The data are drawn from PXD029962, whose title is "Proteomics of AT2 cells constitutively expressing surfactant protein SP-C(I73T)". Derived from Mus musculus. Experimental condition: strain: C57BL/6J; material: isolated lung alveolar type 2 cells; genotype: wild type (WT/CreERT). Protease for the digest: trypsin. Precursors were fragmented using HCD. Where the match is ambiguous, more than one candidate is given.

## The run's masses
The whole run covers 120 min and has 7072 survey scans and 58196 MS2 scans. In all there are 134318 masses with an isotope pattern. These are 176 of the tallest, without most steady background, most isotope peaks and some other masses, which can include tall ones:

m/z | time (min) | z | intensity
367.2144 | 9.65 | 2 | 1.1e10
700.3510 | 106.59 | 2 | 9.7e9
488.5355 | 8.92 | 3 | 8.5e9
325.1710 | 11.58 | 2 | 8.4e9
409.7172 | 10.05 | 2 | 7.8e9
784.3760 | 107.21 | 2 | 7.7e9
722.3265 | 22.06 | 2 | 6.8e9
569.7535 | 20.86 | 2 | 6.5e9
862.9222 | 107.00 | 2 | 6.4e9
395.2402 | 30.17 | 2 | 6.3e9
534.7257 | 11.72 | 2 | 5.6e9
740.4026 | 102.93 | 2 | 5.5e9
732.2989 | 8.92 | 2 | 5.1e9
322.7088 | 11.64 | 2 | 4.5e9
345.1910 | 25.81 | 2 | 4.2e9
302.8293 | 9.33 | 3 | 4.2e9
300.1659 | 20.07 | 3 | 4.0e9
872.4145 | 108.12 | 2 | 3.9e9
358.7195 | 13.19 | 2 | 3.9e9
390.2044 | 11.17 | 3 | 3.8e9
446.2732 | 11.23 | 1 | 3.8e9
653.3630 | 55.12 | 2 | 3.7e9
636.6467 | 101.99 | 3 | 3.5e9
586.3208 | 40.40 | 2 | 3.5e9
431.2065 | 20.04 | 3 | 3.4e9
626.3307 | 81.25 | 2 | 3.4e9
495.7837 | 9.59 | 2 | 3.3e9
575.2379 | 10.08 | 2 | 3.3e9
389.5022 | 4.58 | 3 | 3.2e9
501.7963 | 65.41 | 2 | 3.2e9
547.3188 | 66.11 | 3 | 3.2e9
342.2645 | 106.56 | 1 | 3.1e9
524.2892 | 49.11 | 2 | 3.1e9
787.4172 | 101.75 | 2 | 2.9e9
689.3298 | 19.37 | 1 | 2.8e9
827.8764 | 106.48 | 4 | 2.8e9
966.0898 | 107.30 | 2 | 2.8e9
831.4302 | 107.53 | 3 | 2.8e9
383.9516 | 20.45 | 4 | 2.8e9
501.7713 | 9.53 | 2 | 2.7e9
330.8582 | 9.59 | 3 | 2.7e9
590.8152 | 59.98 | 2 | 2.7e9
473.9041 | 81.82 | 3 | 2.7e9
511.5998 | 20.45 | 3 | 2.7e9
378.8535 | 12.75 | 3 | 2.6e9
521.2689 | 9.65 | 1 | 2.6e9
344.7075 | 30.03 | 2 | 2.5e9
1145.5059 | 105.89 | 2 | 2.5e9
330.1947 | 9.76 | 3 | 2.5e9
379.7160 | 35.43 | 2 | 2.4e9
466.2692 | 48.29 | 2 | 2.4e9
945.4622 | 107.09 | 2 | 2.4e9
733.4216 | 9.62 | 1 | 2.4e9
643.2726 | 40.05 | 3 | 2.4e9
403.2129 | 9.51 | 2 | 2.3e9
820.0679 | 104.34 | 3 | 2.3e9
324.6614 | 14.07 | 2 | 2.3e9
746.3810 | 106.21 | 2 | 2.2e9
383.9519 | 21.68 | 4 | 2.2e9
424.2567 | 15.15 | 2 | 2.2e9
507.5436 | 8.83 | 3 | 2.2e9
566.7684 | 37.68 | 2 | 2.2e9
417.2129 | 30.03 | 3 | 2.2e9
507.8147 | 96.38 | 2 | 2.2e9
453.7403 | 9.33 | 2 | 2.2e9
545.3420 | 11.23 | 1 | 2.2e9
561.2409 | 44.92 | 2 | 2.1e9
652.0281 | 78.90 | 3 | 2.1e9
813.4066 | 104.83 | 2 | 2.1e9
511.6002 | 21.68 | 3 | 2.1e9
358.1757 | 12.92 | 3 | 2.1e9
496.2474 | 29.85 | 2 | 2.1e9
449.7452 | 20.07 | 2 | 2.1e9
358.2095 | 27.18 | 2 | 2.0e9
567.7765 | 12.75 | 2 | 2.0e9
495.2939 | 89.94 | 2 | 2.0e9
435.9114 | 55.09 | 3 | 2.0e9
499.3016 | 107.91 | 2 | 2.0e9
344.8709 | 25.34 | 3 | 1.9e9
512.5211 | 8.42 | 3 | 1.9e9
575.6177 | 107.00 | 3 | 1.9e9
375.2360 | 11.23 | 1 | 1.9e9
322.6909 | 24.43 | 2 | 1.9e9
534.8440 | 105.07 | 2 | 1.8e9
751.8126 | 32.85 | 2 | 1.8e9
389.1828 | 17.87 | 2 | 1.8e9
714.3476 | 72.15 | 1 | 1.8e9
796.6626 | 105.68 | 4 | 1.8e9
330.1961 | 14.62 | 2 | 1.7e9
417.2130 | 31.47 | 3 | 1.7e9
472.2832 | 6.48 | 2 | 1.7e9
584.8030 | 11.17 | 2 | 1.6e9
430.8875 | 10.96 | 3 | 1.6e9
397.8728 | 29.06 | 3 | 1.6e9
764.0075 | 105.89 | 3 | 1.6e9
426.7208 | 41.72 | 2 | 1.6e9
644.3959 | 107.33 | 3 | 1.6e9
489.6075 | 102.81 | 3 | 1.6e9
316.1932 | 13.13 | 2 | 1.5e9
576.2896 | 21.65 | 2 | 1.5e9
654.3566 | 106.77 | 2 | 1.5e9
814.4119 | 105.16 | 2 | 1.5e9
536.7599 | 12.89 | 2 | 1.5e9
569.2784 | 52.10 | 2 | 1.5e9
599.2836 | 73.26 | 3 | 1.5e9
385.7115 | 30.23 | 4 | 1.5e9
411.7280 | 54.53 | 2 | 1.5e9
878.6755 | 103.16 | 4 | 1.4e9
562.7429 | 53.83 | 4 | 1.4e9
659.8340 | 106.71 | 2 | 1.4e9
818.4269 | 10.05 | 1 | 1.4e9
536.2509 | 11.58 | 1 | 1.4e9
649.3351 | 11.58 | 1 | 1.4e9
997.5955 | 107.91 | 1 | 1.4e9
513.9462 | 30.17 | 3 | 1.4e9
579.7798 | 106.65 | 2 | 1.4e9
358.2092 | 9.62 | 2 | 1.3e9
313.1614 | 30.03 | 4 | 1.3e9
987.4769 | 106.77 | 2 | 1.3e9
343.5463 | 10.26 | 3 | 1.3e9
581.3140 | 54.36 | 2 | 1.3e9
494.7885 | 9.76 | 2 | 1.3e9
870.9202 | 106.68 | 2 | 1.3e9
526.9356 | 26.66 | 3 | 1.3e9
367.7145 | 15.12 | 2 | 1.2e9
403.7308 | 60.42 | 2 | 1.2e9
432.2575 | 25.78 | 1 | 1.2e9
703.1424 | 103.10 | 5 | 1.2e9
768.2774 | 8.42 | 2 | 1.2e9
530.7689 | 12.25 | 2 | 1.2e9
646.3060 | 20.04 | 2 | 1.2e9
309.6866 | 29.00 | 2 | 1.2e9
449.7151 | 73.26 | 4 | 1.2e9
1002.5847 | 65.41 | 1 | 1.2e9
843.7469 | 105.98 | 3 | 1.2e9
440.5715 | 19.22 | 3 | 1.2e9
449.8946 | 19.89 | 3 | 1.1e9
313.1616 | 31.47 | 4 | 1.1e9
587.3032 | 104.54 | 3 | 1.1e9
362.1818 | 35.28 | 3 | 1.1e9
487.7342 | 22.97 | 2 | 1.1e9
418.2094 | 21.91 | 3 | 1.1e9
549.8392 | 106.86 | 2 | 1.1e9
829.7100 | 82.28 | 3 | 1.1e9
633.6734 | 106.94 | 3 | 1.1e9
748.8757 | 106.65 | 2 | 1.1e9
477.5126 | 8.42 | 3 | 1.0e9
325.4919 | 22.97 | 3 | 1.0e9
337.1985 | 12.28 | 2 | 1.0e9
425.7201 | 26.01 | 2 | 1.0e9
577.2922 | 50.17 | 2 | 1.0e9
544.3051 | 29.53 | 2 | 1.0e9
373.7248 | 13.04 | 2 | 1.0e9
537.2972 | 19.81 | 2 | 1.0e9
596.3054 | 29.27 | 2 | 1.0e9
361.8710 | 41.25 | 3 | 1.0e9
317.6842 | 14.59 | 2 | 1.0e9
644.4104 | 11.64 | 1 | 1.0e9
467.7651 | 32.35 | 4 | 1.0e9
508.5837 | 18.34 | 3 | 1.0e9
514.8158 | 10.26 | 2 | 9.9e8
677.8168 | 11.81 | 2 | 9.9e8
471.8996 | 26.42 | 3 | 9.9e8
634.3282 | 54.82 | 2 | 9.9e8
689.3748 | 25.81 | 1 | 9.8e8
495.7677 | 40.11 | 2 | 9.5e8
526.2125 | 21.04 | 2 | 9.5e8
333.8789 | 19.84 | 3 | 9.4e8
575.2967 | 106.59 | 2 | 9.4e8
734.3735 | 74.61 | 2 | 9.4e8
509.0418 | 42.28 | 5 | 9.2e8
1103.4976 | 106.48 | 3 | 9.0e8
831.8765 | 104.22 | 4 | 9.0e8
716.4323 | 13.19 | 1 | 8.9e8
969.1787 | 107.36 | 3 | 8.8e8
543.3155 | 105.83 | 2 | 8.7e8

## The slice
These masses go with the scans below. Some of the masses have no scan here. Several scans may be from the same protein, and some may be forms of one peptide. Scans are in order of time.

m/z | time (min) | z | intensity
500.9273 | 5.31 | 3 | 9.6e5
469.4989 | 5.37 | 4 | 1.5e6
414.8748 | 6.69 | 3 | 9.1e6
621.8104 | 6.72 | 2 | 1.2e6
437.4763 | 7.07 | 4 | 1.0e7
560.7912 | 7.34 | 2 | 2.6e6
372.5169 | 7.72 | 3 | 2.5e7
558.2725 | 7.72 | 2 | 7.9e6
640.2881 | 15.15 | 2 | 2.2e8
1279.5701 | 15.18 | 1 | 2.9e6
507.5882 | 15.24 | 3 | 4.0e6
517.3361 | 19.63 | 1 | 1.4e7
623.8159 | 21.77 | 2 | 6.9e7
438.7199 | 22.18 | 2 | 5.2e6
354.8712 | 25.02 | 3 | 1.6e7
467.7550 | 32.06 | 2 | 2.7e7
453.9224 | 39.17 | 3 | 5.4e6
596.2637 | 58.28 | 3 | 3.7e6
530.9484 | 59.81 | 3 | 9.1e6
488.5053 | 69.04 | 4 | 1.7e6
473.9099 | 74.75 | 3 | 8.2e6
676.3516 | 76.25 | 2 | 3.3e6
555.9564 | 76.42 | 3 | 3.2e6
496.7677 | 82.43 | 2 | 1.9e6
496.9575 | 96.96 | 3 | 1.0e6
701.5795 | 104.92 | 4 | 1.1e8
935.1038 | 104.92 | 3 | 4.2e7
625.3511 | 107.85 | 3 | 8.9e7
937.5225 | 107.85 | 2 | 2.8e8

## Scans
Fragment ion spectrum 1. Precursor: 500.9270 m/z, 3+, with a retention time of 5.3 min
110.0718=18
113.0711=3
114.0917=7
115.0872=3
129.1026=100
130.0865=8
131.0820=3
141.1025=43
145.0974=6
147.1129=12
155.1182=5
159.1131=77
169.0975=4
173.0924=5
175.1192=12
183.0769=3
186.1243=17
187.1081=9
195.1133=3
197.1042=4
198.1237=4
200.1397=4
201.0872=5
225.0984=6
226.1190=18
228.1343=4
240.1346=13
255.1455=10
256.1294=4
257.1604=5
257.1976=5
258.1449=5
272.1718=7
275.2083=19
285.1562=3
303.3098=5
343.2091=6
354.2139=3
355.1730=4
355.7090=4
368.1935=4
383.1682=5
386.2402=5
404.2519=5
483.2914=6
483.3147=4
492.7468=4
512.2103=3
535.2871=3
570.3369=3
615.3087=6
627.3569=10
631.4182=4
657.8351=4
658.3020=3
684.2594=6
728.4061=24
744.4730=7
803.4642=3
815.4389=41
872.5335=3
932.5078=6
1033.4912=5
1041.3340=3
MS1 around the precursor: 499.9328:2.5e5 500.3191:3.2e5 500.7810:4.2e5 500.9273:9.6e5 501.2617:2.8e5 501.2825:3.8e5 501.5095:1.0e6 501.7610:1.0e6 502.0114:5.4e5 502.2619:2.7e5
Likeliest peptide: SVSASHEGDVKEKK (confidence 99%)
Assignments: immonium H at 110.0718, y1-H2O at 129.1026, y1-NH3 at 130.0865, y1 at 147.1129, a2 at 159.1131, b2-H2O at 169.0975, b2 at 187.1081, int. VSA-H2O at 240.1346, b3-H2O at 256.1294, y2-H2O at 257.1976, int. VSA at 258.1449, y2 at 275.2083, int. SASH at 383.1682, y3-H2O at 386.2402, y3 at 404.2519, y9++ at 535.2871, y5 at 631.4182, y12++ at 657.8351, y7 at 803.4642, y8 at 932.5078

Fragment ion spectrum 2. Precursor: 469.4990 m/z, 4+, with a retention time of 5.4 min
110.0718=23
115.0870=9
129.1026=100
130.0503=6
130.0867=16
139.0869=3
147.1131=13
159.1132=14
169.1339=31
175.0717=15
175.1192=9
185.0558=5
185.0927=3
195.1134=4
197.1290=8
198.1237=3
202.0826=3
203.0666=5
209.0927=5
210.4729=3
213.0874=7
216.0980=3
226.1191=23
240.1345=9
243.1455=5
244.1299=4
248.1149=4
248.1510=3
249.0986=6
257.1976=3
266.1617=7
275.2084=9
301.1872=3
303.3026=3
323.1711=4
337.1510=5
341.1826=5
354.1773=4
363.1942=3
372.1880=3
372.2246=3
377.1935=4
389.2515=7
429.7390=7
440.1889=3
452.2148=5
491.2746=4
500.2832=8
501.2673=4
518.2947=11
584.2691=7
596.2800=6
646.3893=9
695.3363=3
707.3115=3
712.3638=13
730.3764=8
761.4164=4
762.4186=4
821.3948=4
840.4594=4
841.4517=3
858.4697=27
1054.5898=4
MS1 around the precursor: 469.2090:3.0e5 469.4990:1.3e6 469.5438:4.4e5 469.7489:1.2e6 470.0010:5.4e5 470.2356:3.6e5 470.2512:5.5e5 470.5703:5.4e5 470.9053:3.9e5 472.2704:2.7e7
Likeliest peptide: DSQHKPQPVPDKENKK (confidence 99%)
Assignments: immonium H at 110.0718, y1-H2O at 129.1026, y1-NH3 at 130.0867, y1 at 147.1131, a2 at 175.0717, b2-H2O at 185.0558, b2 at 203.0666, y2-H2O at 257.1976, y2 at 275.2084, int. PQP at 323.1711, int. PDK at 341.1826, int. KEN-H2O at 354.1773, int. KEN at 372.1880, y3-NH3 at 372.2246, y3 at 389.2515, y7++ at 429.7390, int. QHKP at 491.2746, y4-H2O at 500.2832, y4-NH3 at 501.2673, y4 at 518.2947, int. PDKEN at 584.2691, b5 at 596.2800, y5 at 646.3893, int. PDKENK at 712.3638, y6 at 761.4164, b7 at 821.3948, y7-H2O at 840.4594, y7 at 858.4697, y9 at 1054.5898

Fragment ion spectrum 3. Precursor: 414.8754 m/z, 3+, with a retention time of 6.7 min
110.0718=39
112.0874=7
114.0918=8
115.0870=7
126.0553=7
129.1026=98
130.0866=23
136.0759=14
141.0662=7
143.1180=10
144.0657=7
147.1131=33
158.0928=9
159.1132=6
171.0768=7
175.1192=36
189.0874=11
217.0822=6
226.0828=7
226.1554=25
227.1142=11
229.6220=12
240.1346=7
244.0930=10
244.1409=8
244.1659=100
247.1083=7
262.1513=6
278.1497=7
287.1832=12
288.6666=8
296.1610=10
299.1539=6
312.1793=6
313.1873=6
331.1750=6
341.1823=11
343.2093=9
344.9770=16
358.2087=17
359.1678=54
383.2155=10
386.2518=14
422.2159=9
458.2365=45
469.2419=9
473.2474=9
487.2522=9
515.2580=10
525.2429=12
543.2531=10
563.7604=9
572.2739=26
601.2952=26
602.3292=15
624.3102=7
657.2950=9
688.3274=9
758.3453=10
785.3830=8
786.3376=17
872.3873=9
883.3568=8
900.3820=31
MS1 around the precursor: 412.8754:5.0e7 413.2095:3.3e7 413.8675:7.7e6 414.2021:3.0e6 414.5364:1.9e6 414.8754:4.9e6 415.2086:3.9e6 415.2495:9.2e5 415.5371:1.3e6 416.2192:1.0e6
Likeliest peptide: VSRDPSNENPK (confidence 99%)
Assignments: immonium R-NH3 at 112.0874, y1-H2O at 129.1026, y1-NH3 at 130.0866, y1 at 147.1131, a2 at 159.1132, y2-H2O at 226.1554, b4++ at 229.6220, y2 at 244.1659, b5++ at 278.1497, y3-NH3 at 341.1823, b3 at 343.2093, y3 at 358.2087, int. SRD at 359.1678, b4 at 458.2365, y4-H2O at 469.2419, y4 at 487.2522, y10-NH3++ at 563.7604, y10++ at 572.2739, y5 at 601.2952, b6-H2O at 624.3102, y6 at 688.3274, y7 at 785.3830

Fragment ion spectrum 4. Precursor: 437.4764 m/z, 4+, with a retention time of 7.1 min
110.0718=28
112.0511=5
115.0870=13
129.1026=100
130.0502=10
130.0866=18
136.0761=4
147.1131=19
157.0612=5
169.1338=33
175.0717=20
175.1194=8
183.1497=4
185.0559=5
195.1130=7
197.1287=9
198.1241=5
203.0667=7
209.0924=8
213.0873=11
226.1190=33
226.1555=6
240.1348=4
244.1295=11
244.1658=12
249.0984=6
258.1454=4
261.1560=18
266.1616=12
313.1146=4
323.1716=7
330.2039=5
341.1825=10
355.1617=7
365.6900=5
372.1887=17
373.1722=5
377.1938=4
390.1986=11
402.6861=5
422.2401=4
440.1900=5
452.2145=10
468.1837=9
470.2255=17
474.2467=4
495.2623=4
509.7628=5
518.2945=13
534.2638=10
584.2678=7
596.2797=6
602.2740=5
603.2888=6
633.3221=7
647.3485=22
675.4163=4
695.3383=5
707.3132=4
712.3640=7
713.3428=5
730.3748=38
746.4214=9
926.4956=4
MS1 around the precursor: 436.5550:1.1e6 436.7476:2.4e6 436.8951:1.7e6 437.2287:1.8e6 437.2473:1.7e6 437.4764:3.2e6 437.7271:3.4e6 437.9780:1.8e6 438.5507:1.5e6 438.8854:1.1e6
Relative to scan 2, this peptide measures about 128.09 Da lighter. Recurring here: scan 2's b2, b5 and y1. Moved by the same mass: that scan's y3 to 261.1560 (y2 here), y4 to 390.1986 (y3 here), y5 to 518.2945 (y4 here), y6 to 633.3221 (y5 here), y7 to 730.3748 (y6 here).
Likeliest peptide: DSQHKPQPVPDKENK (confidence 99%)
Assignments: immonium H at 110.0718, y1-H2O at 129.1026, y1-NH3 at 130.0866, y1 at 147.1131, a2 at 175.0717, b2-H2O at 185.0559, b2 at 203.0667, y6+++ at 244.1295, y2 at 261.1560, b3-H2O at 313.1146, int. PQP at 323.1716, int. PDK at 341.1825, y6++ at 365.6900, y3-H2O at 372.1887, y3-NH3 at 373.1722, y3 at 390.1986, b7-NH3++ at 402.6861, int. PQPV at 422.2401, a4 at 440.1900, b4 at 468.1837, int. PDKE at 470.2255, y4 at 518.2945, b14+++ at 534.2638, int. PDKEN at 584.2678, b5 at 596.2797, y5 at 633.3221, y6-H2O at 712.3640, y6-NH3 at 713.3428, y6 at 730.3748, y8 at 926.4956

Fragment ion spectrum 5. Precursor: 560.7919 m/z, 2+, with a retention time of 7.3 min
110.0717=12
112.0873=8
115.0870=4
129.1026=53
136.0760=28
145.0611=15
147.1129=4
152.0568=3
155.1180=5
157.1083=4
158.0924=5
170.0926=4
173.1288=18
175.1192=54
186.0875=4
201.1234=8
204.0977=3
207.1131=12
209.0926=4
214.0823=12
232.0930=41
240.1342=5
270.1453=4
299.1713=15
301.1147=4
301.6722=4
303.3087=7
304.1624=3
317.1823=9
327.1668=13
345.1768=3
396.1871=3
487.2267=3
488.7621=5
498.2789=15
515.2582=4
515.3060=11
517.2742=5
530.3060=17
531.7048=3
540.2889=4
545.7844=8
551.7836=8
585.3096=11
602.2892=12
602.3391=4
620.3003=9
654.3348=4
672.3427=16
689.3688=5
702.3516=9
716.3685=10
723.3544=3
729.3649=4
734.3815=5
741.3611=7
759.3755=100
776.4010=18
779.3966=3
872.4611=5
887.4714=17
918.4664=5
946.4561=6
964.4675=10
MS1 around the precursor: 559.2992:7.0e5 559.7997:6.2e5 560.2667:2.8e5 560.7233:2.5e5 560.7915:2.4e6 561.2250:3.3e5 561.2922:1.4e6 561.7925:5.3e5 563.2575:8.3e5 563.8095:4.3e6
Likeliest peptide: SGSISSSPSRR (confidence 99%)
Assignments: immonium R-NH3 at 112.0873, b2 at 145.0611, y1-H2O at 157.1083, y1-NH3 at 158.0924, int. SI-CO at 173.1288, y1 at 175.1192, int. SI at 201.1234, a3 at 204.0977, b3-H2O at 214.0823, b3 at 232.0930, y5++ at 301.6722, a4 at 317.1823, b4-H2O at 327.1668, b4 at 345.1768, y9++ at 488.7621, y4-NH3 at 498.2789, y4 at 515.3060, y10++ at 517.2742, p-H2O++ at 551.7836, y5-NH3 at 585.3096, y5 at 602.3391, y6-NH3 at 672.3427, y6 at 689.3688, y7-NH3 at 759.3755, y7 at 776.4010, y8-NH3 at 872.4611, a10 at 918.4664, b10 at 946.4561

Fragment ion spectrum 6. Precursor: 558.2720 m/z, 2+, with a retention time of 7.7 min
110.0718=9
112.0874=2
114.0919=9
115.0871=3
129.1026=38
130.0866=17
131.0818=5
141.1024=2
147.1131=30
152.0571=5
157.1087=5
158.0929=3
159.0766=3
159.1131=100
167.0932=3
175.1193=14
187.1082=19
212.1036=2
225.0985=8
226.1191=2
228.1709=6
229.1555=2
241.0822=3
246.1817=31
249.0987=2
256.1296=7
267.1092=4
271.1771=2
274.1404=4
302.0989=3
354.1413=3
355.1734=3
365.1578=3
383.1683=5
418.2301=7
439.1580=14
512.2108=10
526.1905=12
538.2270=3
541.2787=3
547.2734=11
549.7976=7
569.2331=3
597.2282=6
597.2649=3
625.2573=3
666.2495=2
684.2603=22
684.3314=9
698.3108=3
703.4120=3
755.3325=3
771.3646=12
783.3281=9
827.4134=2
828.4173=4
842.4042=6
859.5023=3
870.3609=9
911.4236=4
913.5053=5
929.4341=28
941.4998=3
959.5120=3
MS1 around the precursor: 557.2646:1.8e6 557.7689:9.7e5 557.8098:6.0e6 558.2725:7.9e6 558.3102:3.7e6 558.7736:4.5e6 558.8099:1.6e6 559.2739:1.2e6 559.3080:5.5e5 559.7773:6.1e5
Relative to scan 1, the neutral mass is about 385.23 Da lighter. Shared peaks include that scan's b2 and y1. Shifted by that mass: that scan's y5 to 246.1817 (y2 here), y7 to 418.2301 (y4 here), y8 to 547.2734 (y5 here).
Likeliest peptide: SVSASHEGDVK (confidence 99%)
Assignments: immonium H at 110.0718, y1-H2O at 129.1026, y1-NH3 at 130.0866, int. SA-CO at 131.0818, y1 at 147.1131, int. SA at 159.0766, a2 at 159.1131, b2 at 187.1082, int. SH at 225.0985, y2-H2O at 228.1709, y2-NH3 at 229.1555, y2 at 246.1817, int. HE-H2O at 249.0987, b3-H2O at 256.1296, int. HE at 267.1092, b3 at 274.1404, int. EGD at 302.0989, int. SHE at 354.1413, int. SASH at 383.1683, y4 at 418.2301, int. HEGD at 439.1580, y5 at 547.2734, y6 at 684.3314, b7 at 698.3108, b8 at 755.3325, y7 at 771.3646, y8 at 842.4042, b9 at 870.3609, y9-H2O at 911.4236, y9 at 929.4341

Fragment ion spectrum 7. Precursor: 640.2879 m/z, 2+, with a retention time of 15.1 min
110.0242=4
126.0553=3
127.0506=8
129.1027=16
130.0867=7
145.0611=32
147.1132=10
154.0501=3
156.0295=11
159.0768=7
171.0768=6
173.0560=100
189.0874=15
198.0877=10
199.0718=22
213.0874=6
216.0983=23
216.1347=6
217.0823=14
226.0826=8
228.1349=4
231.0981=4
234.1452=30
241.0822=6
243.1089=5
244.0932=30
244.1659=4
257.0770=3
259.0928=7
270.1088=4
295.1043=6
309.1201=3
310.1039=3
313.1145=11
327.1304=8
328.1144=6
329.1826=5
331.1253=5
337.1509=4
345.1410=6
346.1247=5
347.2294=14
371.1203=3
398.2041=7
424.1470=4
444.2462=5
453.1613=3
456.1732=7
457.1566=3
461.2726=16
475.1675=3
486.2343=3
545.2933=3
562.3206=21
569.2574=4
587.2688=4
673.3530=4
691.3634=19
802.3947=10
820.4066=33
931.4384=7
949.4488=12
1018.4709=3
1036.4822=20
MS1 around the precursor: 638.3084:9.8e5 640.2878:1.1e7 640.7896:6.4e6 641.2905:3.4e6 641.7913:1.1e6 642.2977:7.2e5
Likeliest peptide: DGASEEETNLSK (confidence 99%)
Assignments: y1-H2O at 129.1027, y1-NH3 at 130.0867, a2 at 145.0611, y1 at 147.1132, int. AS at 159.0768, b2 at 173.0560, int. SE-CO at 189.0874, int. SE-H2O at 199.0718, int. ET-H2O at 213.0874, a3 at 216.0983, y2-H2O at 216.1347, int. SE at 217.0823, b3-H2O at 226.0826, int. NL at 228.1349, int. ET at 231.0981, y2 at 234.1452, int. EE-H2O at 241.0822, b3 at 244.0932, int. EE at 259.0928, b4-H2O at 313.1145, int. ETN-H2O at 327.1304, int. SEE-H2O at 328.1144, int. TNL at 329.1826, b4 at 331.1253, int. ETN at 345.1410, int. SEE at 346.1247, y3 at 347.2294, y4-NH3 at 444.2462, y4 at 461.2726, int. SEEE at 475.1675, y5-NH3 at 545.2933, y5 at 562.3206, y6-H2O at 673.3530, y6 at 691.3634, y7-H2O at 802.3947, y7 at 820.4066, y8-H2O at 931.4384, y8 at 949.4488, y9-H2O at 1018.4709, y9 at 1036.4822

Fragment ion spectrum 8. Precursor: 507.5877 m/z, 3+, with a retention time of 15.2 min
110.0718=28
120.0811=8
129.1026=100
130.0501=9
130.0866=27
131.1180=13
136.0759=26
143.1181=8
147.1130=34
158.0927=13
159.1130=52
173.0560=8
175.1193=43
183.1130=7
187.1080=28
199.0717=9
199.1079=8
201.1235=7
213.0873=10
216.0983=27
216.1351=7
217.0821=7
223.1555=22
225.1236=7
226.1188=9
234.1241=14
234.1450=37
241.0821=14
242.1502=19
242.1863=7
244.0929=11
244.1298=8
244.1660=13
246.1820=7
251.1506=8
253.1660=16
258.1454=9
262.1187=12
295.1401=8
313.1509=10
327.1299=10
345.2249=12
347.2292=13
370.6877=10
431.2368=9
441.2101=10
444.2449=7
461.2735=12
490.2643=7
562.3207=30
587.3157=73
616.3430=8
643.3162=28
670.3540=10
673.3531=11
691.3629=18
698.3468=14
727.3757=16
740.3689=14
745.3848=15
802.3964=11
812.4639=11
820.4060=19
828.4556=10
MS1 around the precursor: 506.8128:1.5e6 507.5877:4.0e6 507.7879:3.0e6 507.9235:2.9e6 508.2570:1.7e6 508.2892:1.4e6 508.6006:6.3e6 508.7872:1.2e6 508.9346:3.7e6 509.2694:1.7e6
Relative to scan 7, this peptide measures about 241.18 Da heavier. Shared peaks include scan 7's y1, y2, y3, y4, y5, y6 and y7.
Likeliest peptide: LKDGASEEETNLSK (confidence 99%)
Assignments: y1-H2O at 129.1026, y1-NH3 at 130.0866, y1 at 147.1130, b4-NH3++ at 199.1079, int. GAS at 216.0983, y2-H2O at 216.1351, y2 at 234.1450, b2 at 242.1863, int. DGA at 244.0929, y3 at 347.2292, y4-NH3 at 444.2449, y4 at 461.2735, y5 at 562.3207, y6-H2O at 673.3531, y6 at 691.3629, y7-H2O at 802.3964, y7 at 820.4060

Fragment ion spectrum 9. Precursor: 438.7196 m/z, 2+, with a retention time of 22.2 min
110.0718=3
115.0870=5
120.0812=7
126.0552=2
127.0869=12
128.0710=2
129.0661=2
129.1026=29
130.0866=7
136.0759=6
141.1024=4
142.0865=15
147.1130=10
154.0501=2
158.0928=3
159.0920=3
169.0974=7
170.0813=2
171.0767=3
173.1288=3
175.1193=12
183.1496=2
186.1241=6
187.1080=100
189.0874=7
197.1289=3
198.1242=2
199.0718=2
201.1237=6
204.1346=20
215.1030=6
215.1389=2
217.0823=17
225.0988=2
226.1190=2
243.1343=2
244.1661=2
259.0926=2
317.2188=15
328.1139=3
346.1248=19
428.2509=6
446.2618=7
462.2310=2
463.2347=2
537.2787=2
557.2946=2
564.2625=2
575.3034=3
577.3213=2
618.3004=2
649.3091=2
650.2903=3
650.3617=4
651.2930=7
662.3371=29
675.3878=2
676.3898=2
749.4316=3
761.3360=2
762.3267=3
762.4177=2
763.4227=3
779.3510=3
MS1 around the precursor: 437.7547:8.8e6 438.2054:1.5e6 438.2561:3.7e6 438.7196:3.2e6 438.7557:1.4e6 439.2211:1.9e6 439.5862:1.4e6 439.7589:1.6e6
Likeliest peptide: DVSEELGK (confidence 99%)
Assignments: y1-H2O at 129.1026, y1-NH3 at 130.0866, y1 at 147.1130, y2-H2O at 186.1241, a2 at 187.1080, int. SE-CO at 189.0874, int. SE-H2O at 199.0718, y2 at 204.1346, b2 at 215.1030, int. EL-CO at 215.1389, int. SE at 217.0823, int. EL at 243.1343, int. EE at 259.0926, y3 at 317.2188, int. SEE-H2O at 328.1139, int. SEE at 346.1248, y4-H2O at 428.2509, y4 at 446.2618, y5-H2O at 557.2946, y5 at 575.3034, y6 at 662.3371

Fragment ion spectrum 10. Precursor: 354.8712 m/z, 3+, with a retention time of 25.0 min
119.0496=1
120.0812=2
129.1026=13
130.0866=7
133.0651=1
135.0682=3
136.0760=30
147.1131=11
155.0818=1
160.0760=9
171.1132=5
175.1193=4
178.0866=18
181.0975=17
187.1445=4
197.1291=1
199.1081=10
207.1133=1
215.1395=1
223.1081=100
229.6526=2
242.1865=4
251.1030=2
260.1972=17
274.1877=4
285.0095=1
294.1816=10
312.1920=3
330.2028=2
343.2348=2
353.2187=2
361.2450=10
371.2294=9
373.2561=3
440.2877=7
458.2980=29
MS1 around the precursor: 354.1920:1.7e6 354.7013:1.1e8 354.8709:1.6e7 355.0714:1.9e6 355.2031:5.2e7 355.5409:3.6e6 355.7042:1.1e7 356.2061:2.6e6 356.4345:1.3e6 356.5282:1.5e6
Likeliest peptide: KFVEGEVVR (confidence 90%)
Assignments: immonium F at 120.0812, y1 at 175.1193, y2 at 274.1877, y3 at 373.2561

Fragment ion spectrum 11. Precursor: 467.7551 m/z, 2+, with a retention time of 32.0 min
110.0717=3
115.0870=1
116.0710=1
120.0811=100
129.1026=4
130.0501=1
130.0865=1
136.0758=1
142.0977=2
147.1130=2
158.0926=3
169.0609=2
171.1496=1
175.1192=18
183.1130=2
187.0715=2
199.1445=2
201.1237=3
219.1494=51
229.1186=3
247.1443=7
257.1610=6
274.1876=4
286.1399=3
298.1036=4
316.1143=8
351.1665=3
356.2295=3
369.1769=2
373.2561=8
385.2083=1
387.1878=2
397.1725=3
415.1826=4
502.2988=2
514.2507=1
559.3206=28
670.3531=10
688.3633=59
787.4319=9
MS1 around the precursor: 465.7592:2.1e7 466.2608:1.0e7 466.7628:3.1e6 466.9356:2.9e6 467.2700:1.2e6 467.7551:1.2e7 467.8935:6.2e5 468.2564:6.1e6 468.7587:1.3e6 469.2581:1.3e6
Relative to scan 10, the neutral mass is about 128.10 Da lighter. Recurring here: that scan's y1, y2 and y3.
Likeliest peptide: FVEGEVVR (confidence 99%)
Assignments: immonium F at 120.0811, y1-NH3 at 158.0926, int. EG-H2O at 169.0609, int. VV-CO at 171.1496, y1 at 175.1192, int. EG at 187.0715, int. VV at 199.1445, int. VE-CO at 201.1237, a2 at 219.1494, int. VE at 229.1186, b2 at 247.1443, y2-NH3 at 257.1610, y2 at 274.1876, int. VEG at 286.1399, int. EGE-H2O at 298.1036, int. EGE at 316.1143, y3-NH3 at 356.2295, y3 at 373.2561, int. GEVV at 385.2083, int. VEGE at 415.1826, y4 at 502.2988, y5 at 559.3206, y6-H2O at 670.3531, y6 at 688.3633, y7 at 787.4319

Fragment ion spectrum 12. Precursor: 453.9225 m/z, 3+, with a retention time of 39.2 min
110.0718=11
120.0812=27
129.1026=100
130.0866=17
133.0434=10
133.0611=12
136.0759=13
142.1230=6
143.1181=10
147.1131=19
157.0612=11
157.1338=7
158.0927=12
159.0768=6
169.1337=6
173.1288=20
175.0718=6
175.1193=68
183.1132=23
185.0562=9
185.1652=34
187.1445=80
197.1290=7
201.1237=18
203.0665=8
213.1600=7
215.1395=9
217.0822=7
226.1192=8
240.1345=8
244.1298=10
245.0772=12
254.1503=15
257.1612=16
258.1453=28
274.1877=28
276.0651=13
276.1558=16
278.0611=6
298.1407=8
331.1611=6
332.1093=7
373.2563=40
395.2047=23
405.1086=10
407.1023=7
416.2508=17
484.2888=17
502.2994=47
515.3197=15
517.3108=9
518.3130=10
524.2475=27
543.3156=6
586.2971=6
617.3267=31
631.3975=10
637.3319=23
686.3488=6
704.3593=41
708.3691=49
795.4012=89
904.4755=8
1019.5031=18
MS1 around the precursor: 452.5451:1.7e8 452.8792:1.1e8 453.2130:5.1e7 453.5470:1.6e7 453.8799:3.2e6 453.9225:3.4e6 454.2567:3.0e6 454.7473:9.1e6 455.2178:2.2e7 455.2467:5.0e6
Likeliest peptide: IVKDSLSDEVVR (confidence 99%)
Assignments: y1-NH3 at 158.0927, y1 at 175.1193, a2 at 185.1652, b2 at 213.1600, y2-NH3 at 257.1612, y2 at 274.1877, int. KDS at 331.1611, int. SDE at 332.1093, y3 at 373.2563, y4-H2O at 484.2888, y4 at 502.2994, a5 at 515.3197, b5 at 543.3156, y5 at 617.3267, y6-H2O at 686.3488, y6 at 704.3593, y8 at 904.4755, y9 at 1019.5031
Likely co-fragmented peptide: ISALEGYR, charge 2, m/z 454.75; its peaks: b2 at 201.1237, y3 at 395.2047, y4 at 524.2475, y5 at 637.3319, y6 at 708.3691, y7 at 795.4012

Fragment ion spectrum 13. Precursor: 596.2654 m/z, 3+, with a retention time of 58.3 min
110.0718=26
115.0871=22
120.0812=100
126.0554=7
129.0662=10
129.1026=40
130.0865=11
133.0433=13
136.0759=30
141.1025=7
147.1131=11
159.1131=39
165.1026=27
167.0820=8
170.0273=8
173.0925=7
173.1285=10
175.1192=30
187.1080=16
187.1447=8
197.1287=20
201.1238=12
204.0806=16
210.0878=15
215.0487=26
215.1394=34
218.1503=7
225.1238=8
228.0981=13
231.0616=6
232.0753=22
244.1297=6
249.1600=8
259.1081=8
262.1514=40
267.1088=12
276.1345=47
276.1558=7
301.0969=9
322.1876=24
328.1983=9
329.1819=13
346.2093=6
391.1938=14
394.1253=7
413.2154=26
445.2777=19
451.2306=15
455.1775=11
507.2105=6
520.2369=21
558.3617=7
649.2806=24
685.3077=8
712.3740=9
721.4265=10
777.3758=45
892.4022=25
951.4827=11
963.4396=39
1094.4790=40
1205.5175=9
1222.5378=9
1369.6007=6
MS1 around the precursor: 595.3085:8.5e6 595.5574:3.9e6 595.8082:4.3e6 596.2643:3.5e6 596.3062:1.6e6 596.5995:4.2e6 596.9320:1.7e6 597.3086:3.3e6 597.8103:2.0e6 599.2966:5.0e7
Likeliest peptide: AC[+57.0215]SVFQMADKEEESR (confidence 99%)
Assignments: immonium F at 120.0812, immonium C(cam) at 133.0433, y1 at 175.1192, a2 at 204.0806, b2 at 232.0753, y2 at 262.1514, b3-H2O at 301.0969, y3 at 391.1938, y4 at 520.2369, y5 at 649.2806, y11++ at 685.3077, y6 at 777.3758, y7 at 892.4022, y8 at 963.4396, y9 at 1094.4790, y10-NH3 at 1205.5175, y10 at 1222.5378, y11 at 1369.6007

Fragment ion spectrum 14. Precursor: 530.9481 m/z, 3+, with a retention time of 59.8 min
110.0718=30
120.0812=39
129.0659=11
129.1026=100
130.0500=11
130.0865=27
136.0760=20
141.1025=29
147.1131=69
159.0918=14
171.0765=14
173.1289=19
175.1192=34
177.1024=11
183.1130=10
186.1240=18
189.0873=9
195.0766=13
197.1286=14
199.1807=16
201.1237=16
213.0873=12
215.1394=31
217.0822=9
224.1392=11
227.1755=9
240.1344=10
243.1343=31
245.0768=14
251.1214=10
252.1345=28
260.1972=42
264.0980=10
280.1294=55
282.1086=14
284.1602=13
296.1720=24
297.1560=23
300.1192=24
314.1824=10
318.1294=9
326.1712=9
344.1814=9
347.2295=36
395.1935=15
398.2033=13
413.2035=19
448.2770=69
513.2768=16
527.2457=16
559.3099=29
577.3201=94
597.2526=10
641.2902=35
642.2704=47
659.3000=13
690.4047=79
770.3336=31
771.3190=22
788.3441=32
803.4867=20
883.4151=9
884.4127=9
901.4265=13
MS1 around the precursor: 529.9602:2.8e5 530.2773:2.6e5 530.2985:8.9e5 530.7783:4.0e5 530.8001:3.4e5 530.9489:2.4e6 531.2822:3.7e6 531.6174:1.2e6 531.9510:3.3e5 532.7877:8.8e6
Likeliest peptide: QK[+57.0215]TEDELLETSLK (confidence 70%) / something else (confidence 30%)
Assignments: y1-H2O at 129.1026, y1-NH3 at 130.0865, y1 at 147.1131, int. TS-H2O at 171.0765, int. SL-CO at 173.1289, int. SL-H2O at 183.1130, int. TS at 189.0873, int. LL-CO at 199.1807, int. SL at 201.1237, int. EL-CO at 215.1394, int. ED-CO at 217.0822, int. LL at 227.1755, int. EL at 243.1343, int. ED at 245.0768, y2 at 260.1972, b2-H2O at 296.1720, b2-NH3 at 297.1560, int. ETS-H2O at 300.1192, b2 at 314.1824, int. ETS at 318.1294, int. LET-H2O at 326.1712, int. LET at 344.1814, y3 at 347.2295, b3-NH3 at 398.2033, y4 at 448.2770, b4-NH3 at 527.2457, y5-H2O at 559.3099, y5 at 577.3201, b5-H2O at 641.2902, b5-NH3 at 642.2704, b5 at 659.3000, y6 at 690.4047, b6-H2O at 770.3336, b6-NH3 at 771.3190, b6 at 788.3441, y7 at 803.4867, b7-H2O at 883.4151, b7-H2O 13C at 884.4127, b7 at 901.4265

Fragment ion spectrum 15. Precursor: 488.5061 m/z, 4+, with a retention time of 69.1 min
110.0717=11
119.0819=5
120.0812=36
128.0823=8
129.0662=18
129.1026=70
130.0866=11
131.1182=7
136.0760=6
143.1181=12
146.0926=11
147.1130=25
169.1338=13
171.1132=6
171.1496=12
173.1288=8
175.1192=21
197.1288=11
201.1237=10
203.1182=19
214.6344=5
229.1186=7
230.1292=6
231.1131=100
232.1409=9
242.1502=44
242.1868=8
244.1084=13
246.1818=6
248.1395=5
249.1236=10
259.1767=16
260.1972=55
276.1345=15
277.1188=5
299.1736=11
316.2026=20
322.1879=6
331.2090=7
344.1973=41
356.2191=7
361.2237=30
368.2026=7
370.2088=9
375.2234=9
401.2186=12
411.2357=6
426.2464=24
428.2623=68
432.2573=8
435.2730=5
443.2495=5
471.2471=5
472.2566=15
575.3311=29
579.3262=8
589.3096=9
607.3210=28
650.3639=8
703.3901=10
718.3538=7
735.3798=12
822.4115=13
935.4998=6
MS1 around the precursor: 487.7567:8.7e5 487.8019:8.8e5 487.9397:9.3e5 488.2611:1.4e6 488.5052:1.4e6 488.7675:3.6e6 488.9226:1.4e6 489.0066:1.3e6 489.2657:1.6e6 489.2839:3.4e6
Likeliest peptide: VVETSHYTVLGDAFKER (confidence 90%)
Assignments: immonium H at 110.0717, immonium F at 120.0812, immonium Y at 136.0760, a2 at 171.1496, y1 at 175.1192, y3 at 432.2573, y4 at 579.3262, y5 at 650.3639, y7 at 822.4115, y8 at 935.4998

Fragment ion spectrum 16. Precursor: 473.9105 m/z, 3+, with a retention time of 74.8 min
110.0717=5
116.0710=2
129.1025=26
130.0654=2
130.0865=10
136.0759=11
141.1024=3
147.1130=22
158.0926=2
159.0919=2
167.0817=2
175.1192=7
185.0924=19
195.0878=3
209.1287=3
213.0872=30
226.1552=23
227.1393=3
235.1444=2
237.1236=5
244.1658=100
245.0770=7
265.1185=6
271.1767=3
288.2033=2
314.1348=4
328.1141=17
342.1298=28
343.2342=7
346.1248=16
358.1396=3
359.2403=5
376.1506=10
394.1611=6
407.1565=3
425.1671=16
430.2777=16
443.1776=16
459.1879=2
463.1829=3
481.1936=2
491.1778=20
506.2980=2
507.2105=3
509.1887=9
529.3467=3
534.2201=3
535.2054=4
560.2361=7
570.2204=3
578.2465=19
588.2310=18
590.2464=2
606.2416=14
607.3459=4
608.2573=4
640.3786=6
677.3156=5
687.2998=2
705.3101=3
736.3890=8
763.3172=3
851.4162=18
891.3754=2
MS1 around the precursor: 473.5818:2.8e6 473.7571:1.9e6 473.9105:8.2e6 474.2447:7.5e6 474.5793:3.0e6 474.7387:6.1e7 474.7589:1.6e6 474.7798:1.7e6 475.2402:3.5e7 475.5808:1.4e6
Likeliest peptide: GN[-17.0265]WGHLDQVAALR (confidence 30%) / GNWGHLDQ[-17.0265]VAALR (confidence 5%) / something else (confidence 65%)
The doubt is over which residue is modified.
Assignments for the leading candidate: immonium H at 110.0717, y1-NH3 at 158.0926, immonium W at 159.0919, y1 at 175.1192, y2-NH3 at 271.1767, y2 at 288.2033, y3 at 359.2403, y4 at 430.2777, a5 at 507.2105, y5 at 529.3467, b5 at 535.2054, y6-NH3 at 640.3786, b7 at 763.3172, b8 at 891.3754

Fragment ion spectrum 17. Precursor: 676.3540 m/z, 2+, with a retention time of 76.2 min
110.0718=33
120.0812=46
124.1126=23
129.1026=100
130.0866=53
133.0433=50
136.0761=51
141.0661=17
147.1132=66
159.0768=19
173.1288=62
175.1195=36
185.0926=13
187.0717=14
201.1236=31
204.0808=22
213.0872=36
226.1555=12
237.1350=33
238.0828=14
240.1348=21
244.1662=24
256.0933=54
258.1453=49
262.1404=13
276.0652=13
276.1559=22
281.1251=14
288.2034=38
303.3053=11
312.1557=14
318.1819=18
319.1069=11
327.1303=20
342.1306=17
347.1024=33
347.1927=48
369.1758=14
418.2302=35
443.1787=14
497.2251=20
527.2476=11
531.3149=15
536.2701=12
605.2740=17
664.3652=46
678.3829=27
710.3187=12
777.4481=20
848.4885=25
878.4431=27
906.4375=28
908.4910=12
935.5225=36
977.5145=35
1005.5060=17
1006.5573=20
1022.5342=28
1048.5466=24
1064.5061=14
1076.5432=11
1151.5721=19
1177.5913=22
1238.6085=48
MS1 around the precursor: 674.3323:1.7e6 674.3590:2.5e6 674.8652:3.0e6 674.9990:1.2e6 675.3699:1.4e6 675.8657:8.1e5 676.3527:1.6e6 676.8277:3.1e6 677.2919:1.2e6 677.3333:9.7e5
Likeliest peptide: unknown

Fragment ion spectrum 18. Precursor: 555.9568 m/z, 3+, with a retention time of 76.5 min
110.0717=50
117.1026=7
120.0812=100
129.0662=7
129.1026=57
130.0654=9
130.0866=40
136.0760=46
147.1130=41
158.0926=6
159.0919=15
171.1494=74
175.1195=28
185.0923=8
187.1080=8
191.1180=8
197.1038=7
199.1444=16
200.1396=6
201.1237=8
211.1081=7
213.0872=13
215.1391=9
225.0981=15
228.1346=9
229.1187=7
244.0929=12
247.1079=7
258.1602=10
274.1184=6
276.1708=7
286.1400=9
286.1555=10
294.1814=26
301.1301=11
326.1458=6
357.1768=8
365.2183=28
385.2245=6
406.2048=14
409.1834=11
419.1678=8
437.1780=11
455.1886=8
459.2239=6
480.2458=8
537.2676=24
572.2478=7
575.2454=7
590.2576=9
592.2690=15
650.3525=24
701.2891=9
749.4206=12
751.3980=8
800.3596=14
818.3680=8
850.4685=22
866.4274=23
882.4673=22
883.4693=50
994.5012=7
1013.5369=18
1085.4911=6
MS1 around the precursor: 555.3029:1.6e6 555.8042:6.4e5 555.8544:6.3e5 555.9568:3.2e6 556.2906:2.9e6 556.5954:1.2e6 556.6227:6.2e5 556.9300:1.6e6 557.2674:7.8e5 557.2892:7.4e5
Compared with scan 15, this peptide measures about 285.15 Da lighter. Moved by the same mass: that scan's y3 to 147.1130 (y1 here), y4 to 294.1814 (y2 here), y5 to 365.2183 (y3 here), y7 to 537.2676 (y5 here), y8 to 650.3525 (y6 here).
Likeliest peptide: VVETSHYTVLGDAFK (confidence 99%)
Assignments: immonium H at 110.0717, immonium F at 120.0812, y1-H2O at 129.1026, y1-NH3 at 130.0866, immonium Y at 136.0760, y1 at 147.1130, a2 at 171.1494, int. SH-CO at 197.1038, b2 at 199.1444, int. TV at 201.1237, int. VE-H2O at 211.1081, int. SH at 225.0981, int. VE at 229.1187, int. GDA at 244.0929, y2-H2O at 276.1708, int. LGD at 286.1400, y2 at 294.1814, int. HY at 301.1301, int. TSH at 326.1458, int. LGDA at 357.1768, y3 at 365.2183, int. ETSH at 455.1886, b8++ at 459.2239, y4 at 480.2458, y5 at 537.2676, y6 at 650.3525, y7 at 749.4206, y8 at 850.4685, y9 at 1013.5369

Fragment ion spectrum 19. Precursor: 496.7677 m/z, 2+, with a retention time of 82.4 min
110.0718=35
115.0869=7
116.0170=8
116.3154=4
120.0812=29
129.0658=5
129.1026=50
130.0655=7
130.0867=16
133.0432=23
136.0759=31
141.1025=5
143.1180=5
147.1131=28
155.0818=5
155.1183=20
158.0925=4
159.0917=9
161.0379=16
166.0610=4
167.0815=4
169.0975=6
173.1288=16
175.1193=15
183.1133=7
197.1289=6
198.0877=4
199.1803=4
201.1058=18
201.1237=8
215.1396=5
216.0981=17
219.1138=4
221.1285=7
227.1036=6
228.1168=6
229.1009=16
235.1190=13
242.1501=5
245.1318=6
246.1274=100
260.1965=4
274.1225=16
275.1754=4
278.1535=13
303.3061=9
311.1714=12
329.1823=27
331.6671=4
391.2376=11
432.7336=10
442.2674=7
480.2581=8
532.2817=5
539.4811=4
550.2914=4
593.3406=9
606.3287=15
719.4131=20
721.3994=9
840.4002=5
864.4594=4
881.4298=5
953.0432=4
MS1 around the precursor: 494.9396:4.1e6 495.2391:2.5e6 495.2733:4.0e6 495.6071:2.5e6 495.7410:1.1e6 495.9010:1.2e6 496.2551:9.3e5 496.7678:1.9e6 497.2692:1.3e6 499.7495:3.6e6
Likeliest peptide: C[+57.0215]IISQLMK (confidence 98%)
Assignments: y1-H2O at 129.1026, y1-NH3 at 130.0867, a1 at 133.0432, y1 at 147.1131, a2 at 246.1274, b2 at 274.1225, y2 at 278.1535, int. ISQ-H2O at 311.1714, int. ISQ at 329.1823, y3 at 391.2376, int. IISQ at 442.2674, y5 at 606.3287, y6 at 719.4131

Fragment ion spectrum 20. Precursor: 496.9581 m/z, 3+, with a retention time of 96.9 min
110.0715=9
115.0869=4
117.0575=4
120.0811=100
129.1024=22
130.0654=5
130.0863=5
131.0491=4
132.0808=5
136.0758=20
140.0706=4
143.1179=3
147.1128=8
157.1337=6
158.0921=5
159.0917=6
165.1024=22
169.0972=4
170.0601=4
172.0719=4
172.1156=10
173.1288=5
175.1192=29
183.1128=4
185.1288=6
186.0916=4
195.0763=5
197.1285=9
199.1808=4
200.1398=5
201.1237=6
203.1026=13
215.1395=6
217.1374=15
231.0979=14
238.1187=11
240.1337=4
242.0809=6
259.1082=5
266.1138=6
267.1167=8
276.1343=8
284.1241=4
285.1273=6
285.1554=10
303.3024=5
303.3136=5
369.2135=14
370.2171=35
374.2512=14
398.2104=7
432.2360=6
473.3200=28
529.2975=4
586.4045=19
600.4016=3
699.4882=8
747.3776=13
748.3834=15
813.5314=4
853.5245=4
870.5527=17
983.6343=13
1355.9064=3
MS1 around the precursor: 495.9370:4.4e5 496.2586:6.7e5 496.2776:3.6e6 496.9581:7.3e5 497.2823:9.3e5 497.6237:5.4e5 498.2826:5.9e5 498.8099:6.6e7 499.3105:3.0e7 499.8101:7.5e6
Likeliest peptide: FQTELGNLLVAKR (confidence 99%)
Assignments: immonium F at 120.0811, y1-NH3 at 158.0921, y1 at 175.1192, b2-NH3 at 259.1082, b2 at 276.1343, int. LGN at 285.1554, y3 at 374.2512, y4 at 473.3200, y5 at 586.4045, y6 at 699.4882, y7 at 813.5314, y8-NH3 at 853.5245, y8 at 870.5527, y9 at 983.6343

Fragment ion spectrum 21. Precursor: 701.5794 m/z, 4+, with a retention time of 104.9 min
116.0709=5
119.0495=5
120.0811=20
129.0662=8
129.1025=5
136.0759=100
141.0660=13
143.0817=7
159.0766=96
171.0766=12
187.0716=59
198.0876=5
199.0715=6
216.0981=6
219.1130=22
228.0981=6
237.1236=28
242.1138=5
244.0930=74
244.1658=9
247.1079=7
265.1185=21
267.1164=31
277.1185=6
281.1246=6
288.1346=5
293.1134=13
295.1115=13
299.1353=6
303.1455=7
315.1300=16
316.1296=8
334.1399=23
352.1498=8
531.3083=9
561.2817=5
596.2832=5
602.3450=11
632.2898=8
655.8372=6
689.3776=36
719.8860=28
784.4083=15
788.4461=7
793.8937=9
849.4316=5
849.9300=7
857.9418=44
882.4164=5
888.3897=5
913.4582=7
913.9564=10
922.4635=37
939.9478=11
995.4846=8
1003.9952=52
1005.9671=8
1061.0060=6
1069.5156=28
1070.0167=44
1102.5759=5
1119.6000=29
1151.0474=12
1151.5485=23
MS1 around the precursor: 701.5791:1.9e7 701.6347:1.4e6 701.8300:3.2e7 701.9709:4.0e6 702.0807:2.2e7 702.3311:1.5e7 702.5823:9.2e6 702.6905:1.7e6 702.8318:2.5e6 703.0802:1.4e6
Likeliest peptide: DAGASTYMYEFEYRPSFVSAMRPK (confidence 99%)
Assignments: immonium F at 120.0811, int. AG at 129.0662, y1-H2O at 129.1025, immonium Y at 136.0759, a2 at 159.0766, b2 at 187.0716, a3 at 216.0981, int. TY-CO at 237.1236, b3 at 244.0930, y2 at 244.1658, int. TY-H2O at 247.1079, int. TY at 265.1185, int. YM-CO at 267.1164, int. EF at 277.1185, int. YE at 293.1134, int. YM at 295.1115, b4 at 315.1300, int. STY-H2O at 334.1399, int. STY at 352.1498, y4 at 531.3083, int. FEYR at 596.2832, y5 at 602.3450, y6 at 689.3776, y12++ at 719.8860, y13++ at 784.4083, y7 at 788.4461, y14-NH3++ at 849.4316, y14-NH3++ 13C at 849.9300, y14++ at 857.9418, y15-H2O++ at 913.4582, y15-NH3++ at 913.9564, y15++ at 922.4635, y16-NH3++ at 995.4846, y16++ at 1003.9952, y17-NH3++ at 1061.0060, y17++ at 1069.5156, y17++ 13C at 1070.0167, y10-NH3 at 1102.5759, y10 at 1119.6000, y18++ at 1151.0474, y18++ 13C at 1151.5485

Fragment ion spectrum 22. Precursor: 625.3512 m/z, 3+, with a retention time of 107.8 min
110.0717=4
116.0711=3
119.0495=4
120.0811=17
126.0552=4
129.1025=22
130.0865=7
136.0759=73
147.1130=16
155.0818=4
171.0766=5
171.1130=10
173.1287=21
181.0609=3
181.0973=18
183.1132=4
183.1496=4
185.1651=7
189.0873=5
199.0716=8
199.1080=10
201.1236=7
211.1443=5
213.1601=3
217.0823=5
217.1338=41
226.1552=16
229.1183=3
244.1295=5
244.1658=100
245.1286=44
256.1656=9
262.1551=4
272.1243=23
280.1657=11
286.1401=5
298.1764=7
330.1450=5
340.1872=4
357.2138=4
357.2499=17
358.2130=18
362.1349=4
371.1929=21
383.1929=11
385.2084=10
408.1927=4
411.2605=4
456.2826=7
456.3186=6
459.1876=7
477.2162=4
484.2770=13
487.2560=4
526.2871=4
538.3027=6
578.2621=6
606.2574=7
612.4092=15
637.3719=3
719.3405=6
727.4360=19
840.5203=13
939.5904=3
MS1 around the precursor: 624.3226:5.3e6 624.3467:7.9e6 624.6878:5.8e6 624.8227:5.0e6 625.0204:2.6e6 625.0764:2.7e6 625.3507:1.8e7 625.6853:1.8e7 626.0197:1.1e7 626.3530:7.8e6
Likeliest peptide: ESYPFLPTVIDGVVLPK (confidence 99%)
Assignments: immonium F at 120.0811, y1-H2O at 129.1025, y1-NH3 at 130.0865, immonium Y at 136.0759, y1 at 147.1130, int. PT-CO at 171.1130, int. TV-CO at 173.1287, int. PT-H2O at 181.0973, int. TV-H2O at 183.1132, int. LP-CO at 183.1496, int. VI-CO at 185.1651, a2 at 189.0873, b2-H2O at 199.0716, int. PT at 199.1080, int. TV at 201.1236, int. LP at 211.1443, int. VI at 213.1601, b2 at 217.0823, int. PF-CO at 217.1338, y2-H2O at 226.1552, int. ID at 229.1183, y2 at 244.1658, int. PF at 245.1286, int. GVV at 256.1656, int. DGV at 272.1243, int. PTV-H2O at 280.1657, int. IDG at 286.1401, int. PTV at 298.1764, y3 at 357.2499, int. PFL at 358.2130, b3-H2O at 362.1349, int. DGVV at 371.1929, int. VIDG at 385.2084, int. YPF at 408.1927, int. LPTV at 411.2605, y4 at 456.3186, b4-H2O at 459.1876, int. PTVID at 526.2871, b5-H2O at 606.2574, y6 at 612.4092, b6-H2O at 719.3405, y7 at 727.4360, y8 at 840.5203, y9 at 939.5904

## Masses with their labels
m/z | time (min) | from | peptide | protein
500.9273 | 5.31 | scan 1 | SVSASHEGDVKEKK | Lbr
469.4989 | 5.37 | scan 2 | DSQHKPQPVPDKENKK | Rigi
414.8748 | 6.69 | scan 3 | VSRDPSNENPK | Rigi
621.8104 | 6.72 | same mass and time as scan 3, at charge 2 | VSRDPSNENPK | Rigi
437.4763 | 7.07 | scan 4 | DSQHKPQPVPDKENK | Rigi
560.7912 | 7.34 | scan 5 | SGSISSSPSRR | Lbr
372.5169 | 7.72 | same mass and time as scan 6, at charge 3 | SVSASHEGDVK | Lbr
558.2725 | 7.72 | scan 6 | SVSASHEGDVK | Lbr
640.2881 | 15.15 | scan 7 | DGASEEETNLSK | Ces1d
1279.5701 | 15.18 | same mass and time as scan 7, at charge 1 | DGASEEETNLSK | Ces1d
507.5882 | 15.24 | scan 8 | LKDGASEEETNLSK | Ces1d
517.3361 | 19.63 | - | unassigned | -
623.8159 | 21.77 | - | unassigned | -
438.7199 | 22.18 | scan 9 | DVSEELGK | Rigi
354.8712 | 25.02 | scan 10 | KFVEGEVVR | Lbr
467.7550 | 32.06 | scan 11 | FVEGEVVR | Lbr
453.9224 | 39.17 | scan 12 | IVKDSLSDEVVR | Hsdl2
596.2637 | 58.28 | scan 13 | AC[+57.0215]SVFQMADKEEESR | Rigi
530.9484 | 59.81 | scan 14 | QK[+57.0215]TEDELLETSLK (uncertain) | Ces1d, if the peptide is right
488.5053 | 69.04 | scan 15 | VVETSHYTVLGDAFKER | Rigi
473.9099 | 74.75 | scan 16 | GN[-17.0265]WGHLDQVAALR (only a guess) | Ces1d, if the peptide is right
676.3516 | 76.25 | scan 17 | unassigned | -
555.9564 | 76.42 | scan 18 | VVETSHYTVLGDAFK | Rigi
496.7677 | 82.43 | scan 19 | C[+57.0215]IISQLMK | Rigi
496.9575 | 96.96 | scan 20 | FQTELGNLLVAKR | Gbp2
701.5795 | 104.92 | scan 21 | DAGASTYMYEFEYRPSFVSAMRPK | Ces1d
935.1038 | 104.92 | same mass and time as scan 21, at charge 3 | DAGASTYMYEFEYRPSFVSAMRPK | Ces1d
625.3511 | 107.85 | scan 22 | ESYPFLPTVIDGVVLPK | Ces1d
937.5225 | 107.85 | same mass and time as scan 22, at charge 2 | ESYPFLPTVIDGVVLPK | Ces1d

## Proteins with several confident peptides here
- Scans 1, 5, 6, 10 and 11: 5 peptides of Delta(14)-sterol reductase LBR (Lbr, Q3U9G9). These scans cover residues 5-13, 65-75 and 101-114 of its 626 residues.
- Scans 2, 3, 4, 9, 13, 15, 18 and 19: 8 peptides of Antiviral innate immune response receptor RIG-I (Rigi, Q6Q899). These scans cover residues 474-481, 489-496, 520-534, 601-611, 793-808 and 826-842 of its 926 residues.
- Scans 7, 8, 21 and 22: 4 peptides of Carboxylesterase 1D (Ces1d, Q8VCT4). These scans cover residues 313-329, 437-460 and 479-492 of its 565 residues. Scans 14 and 16 may belong here too.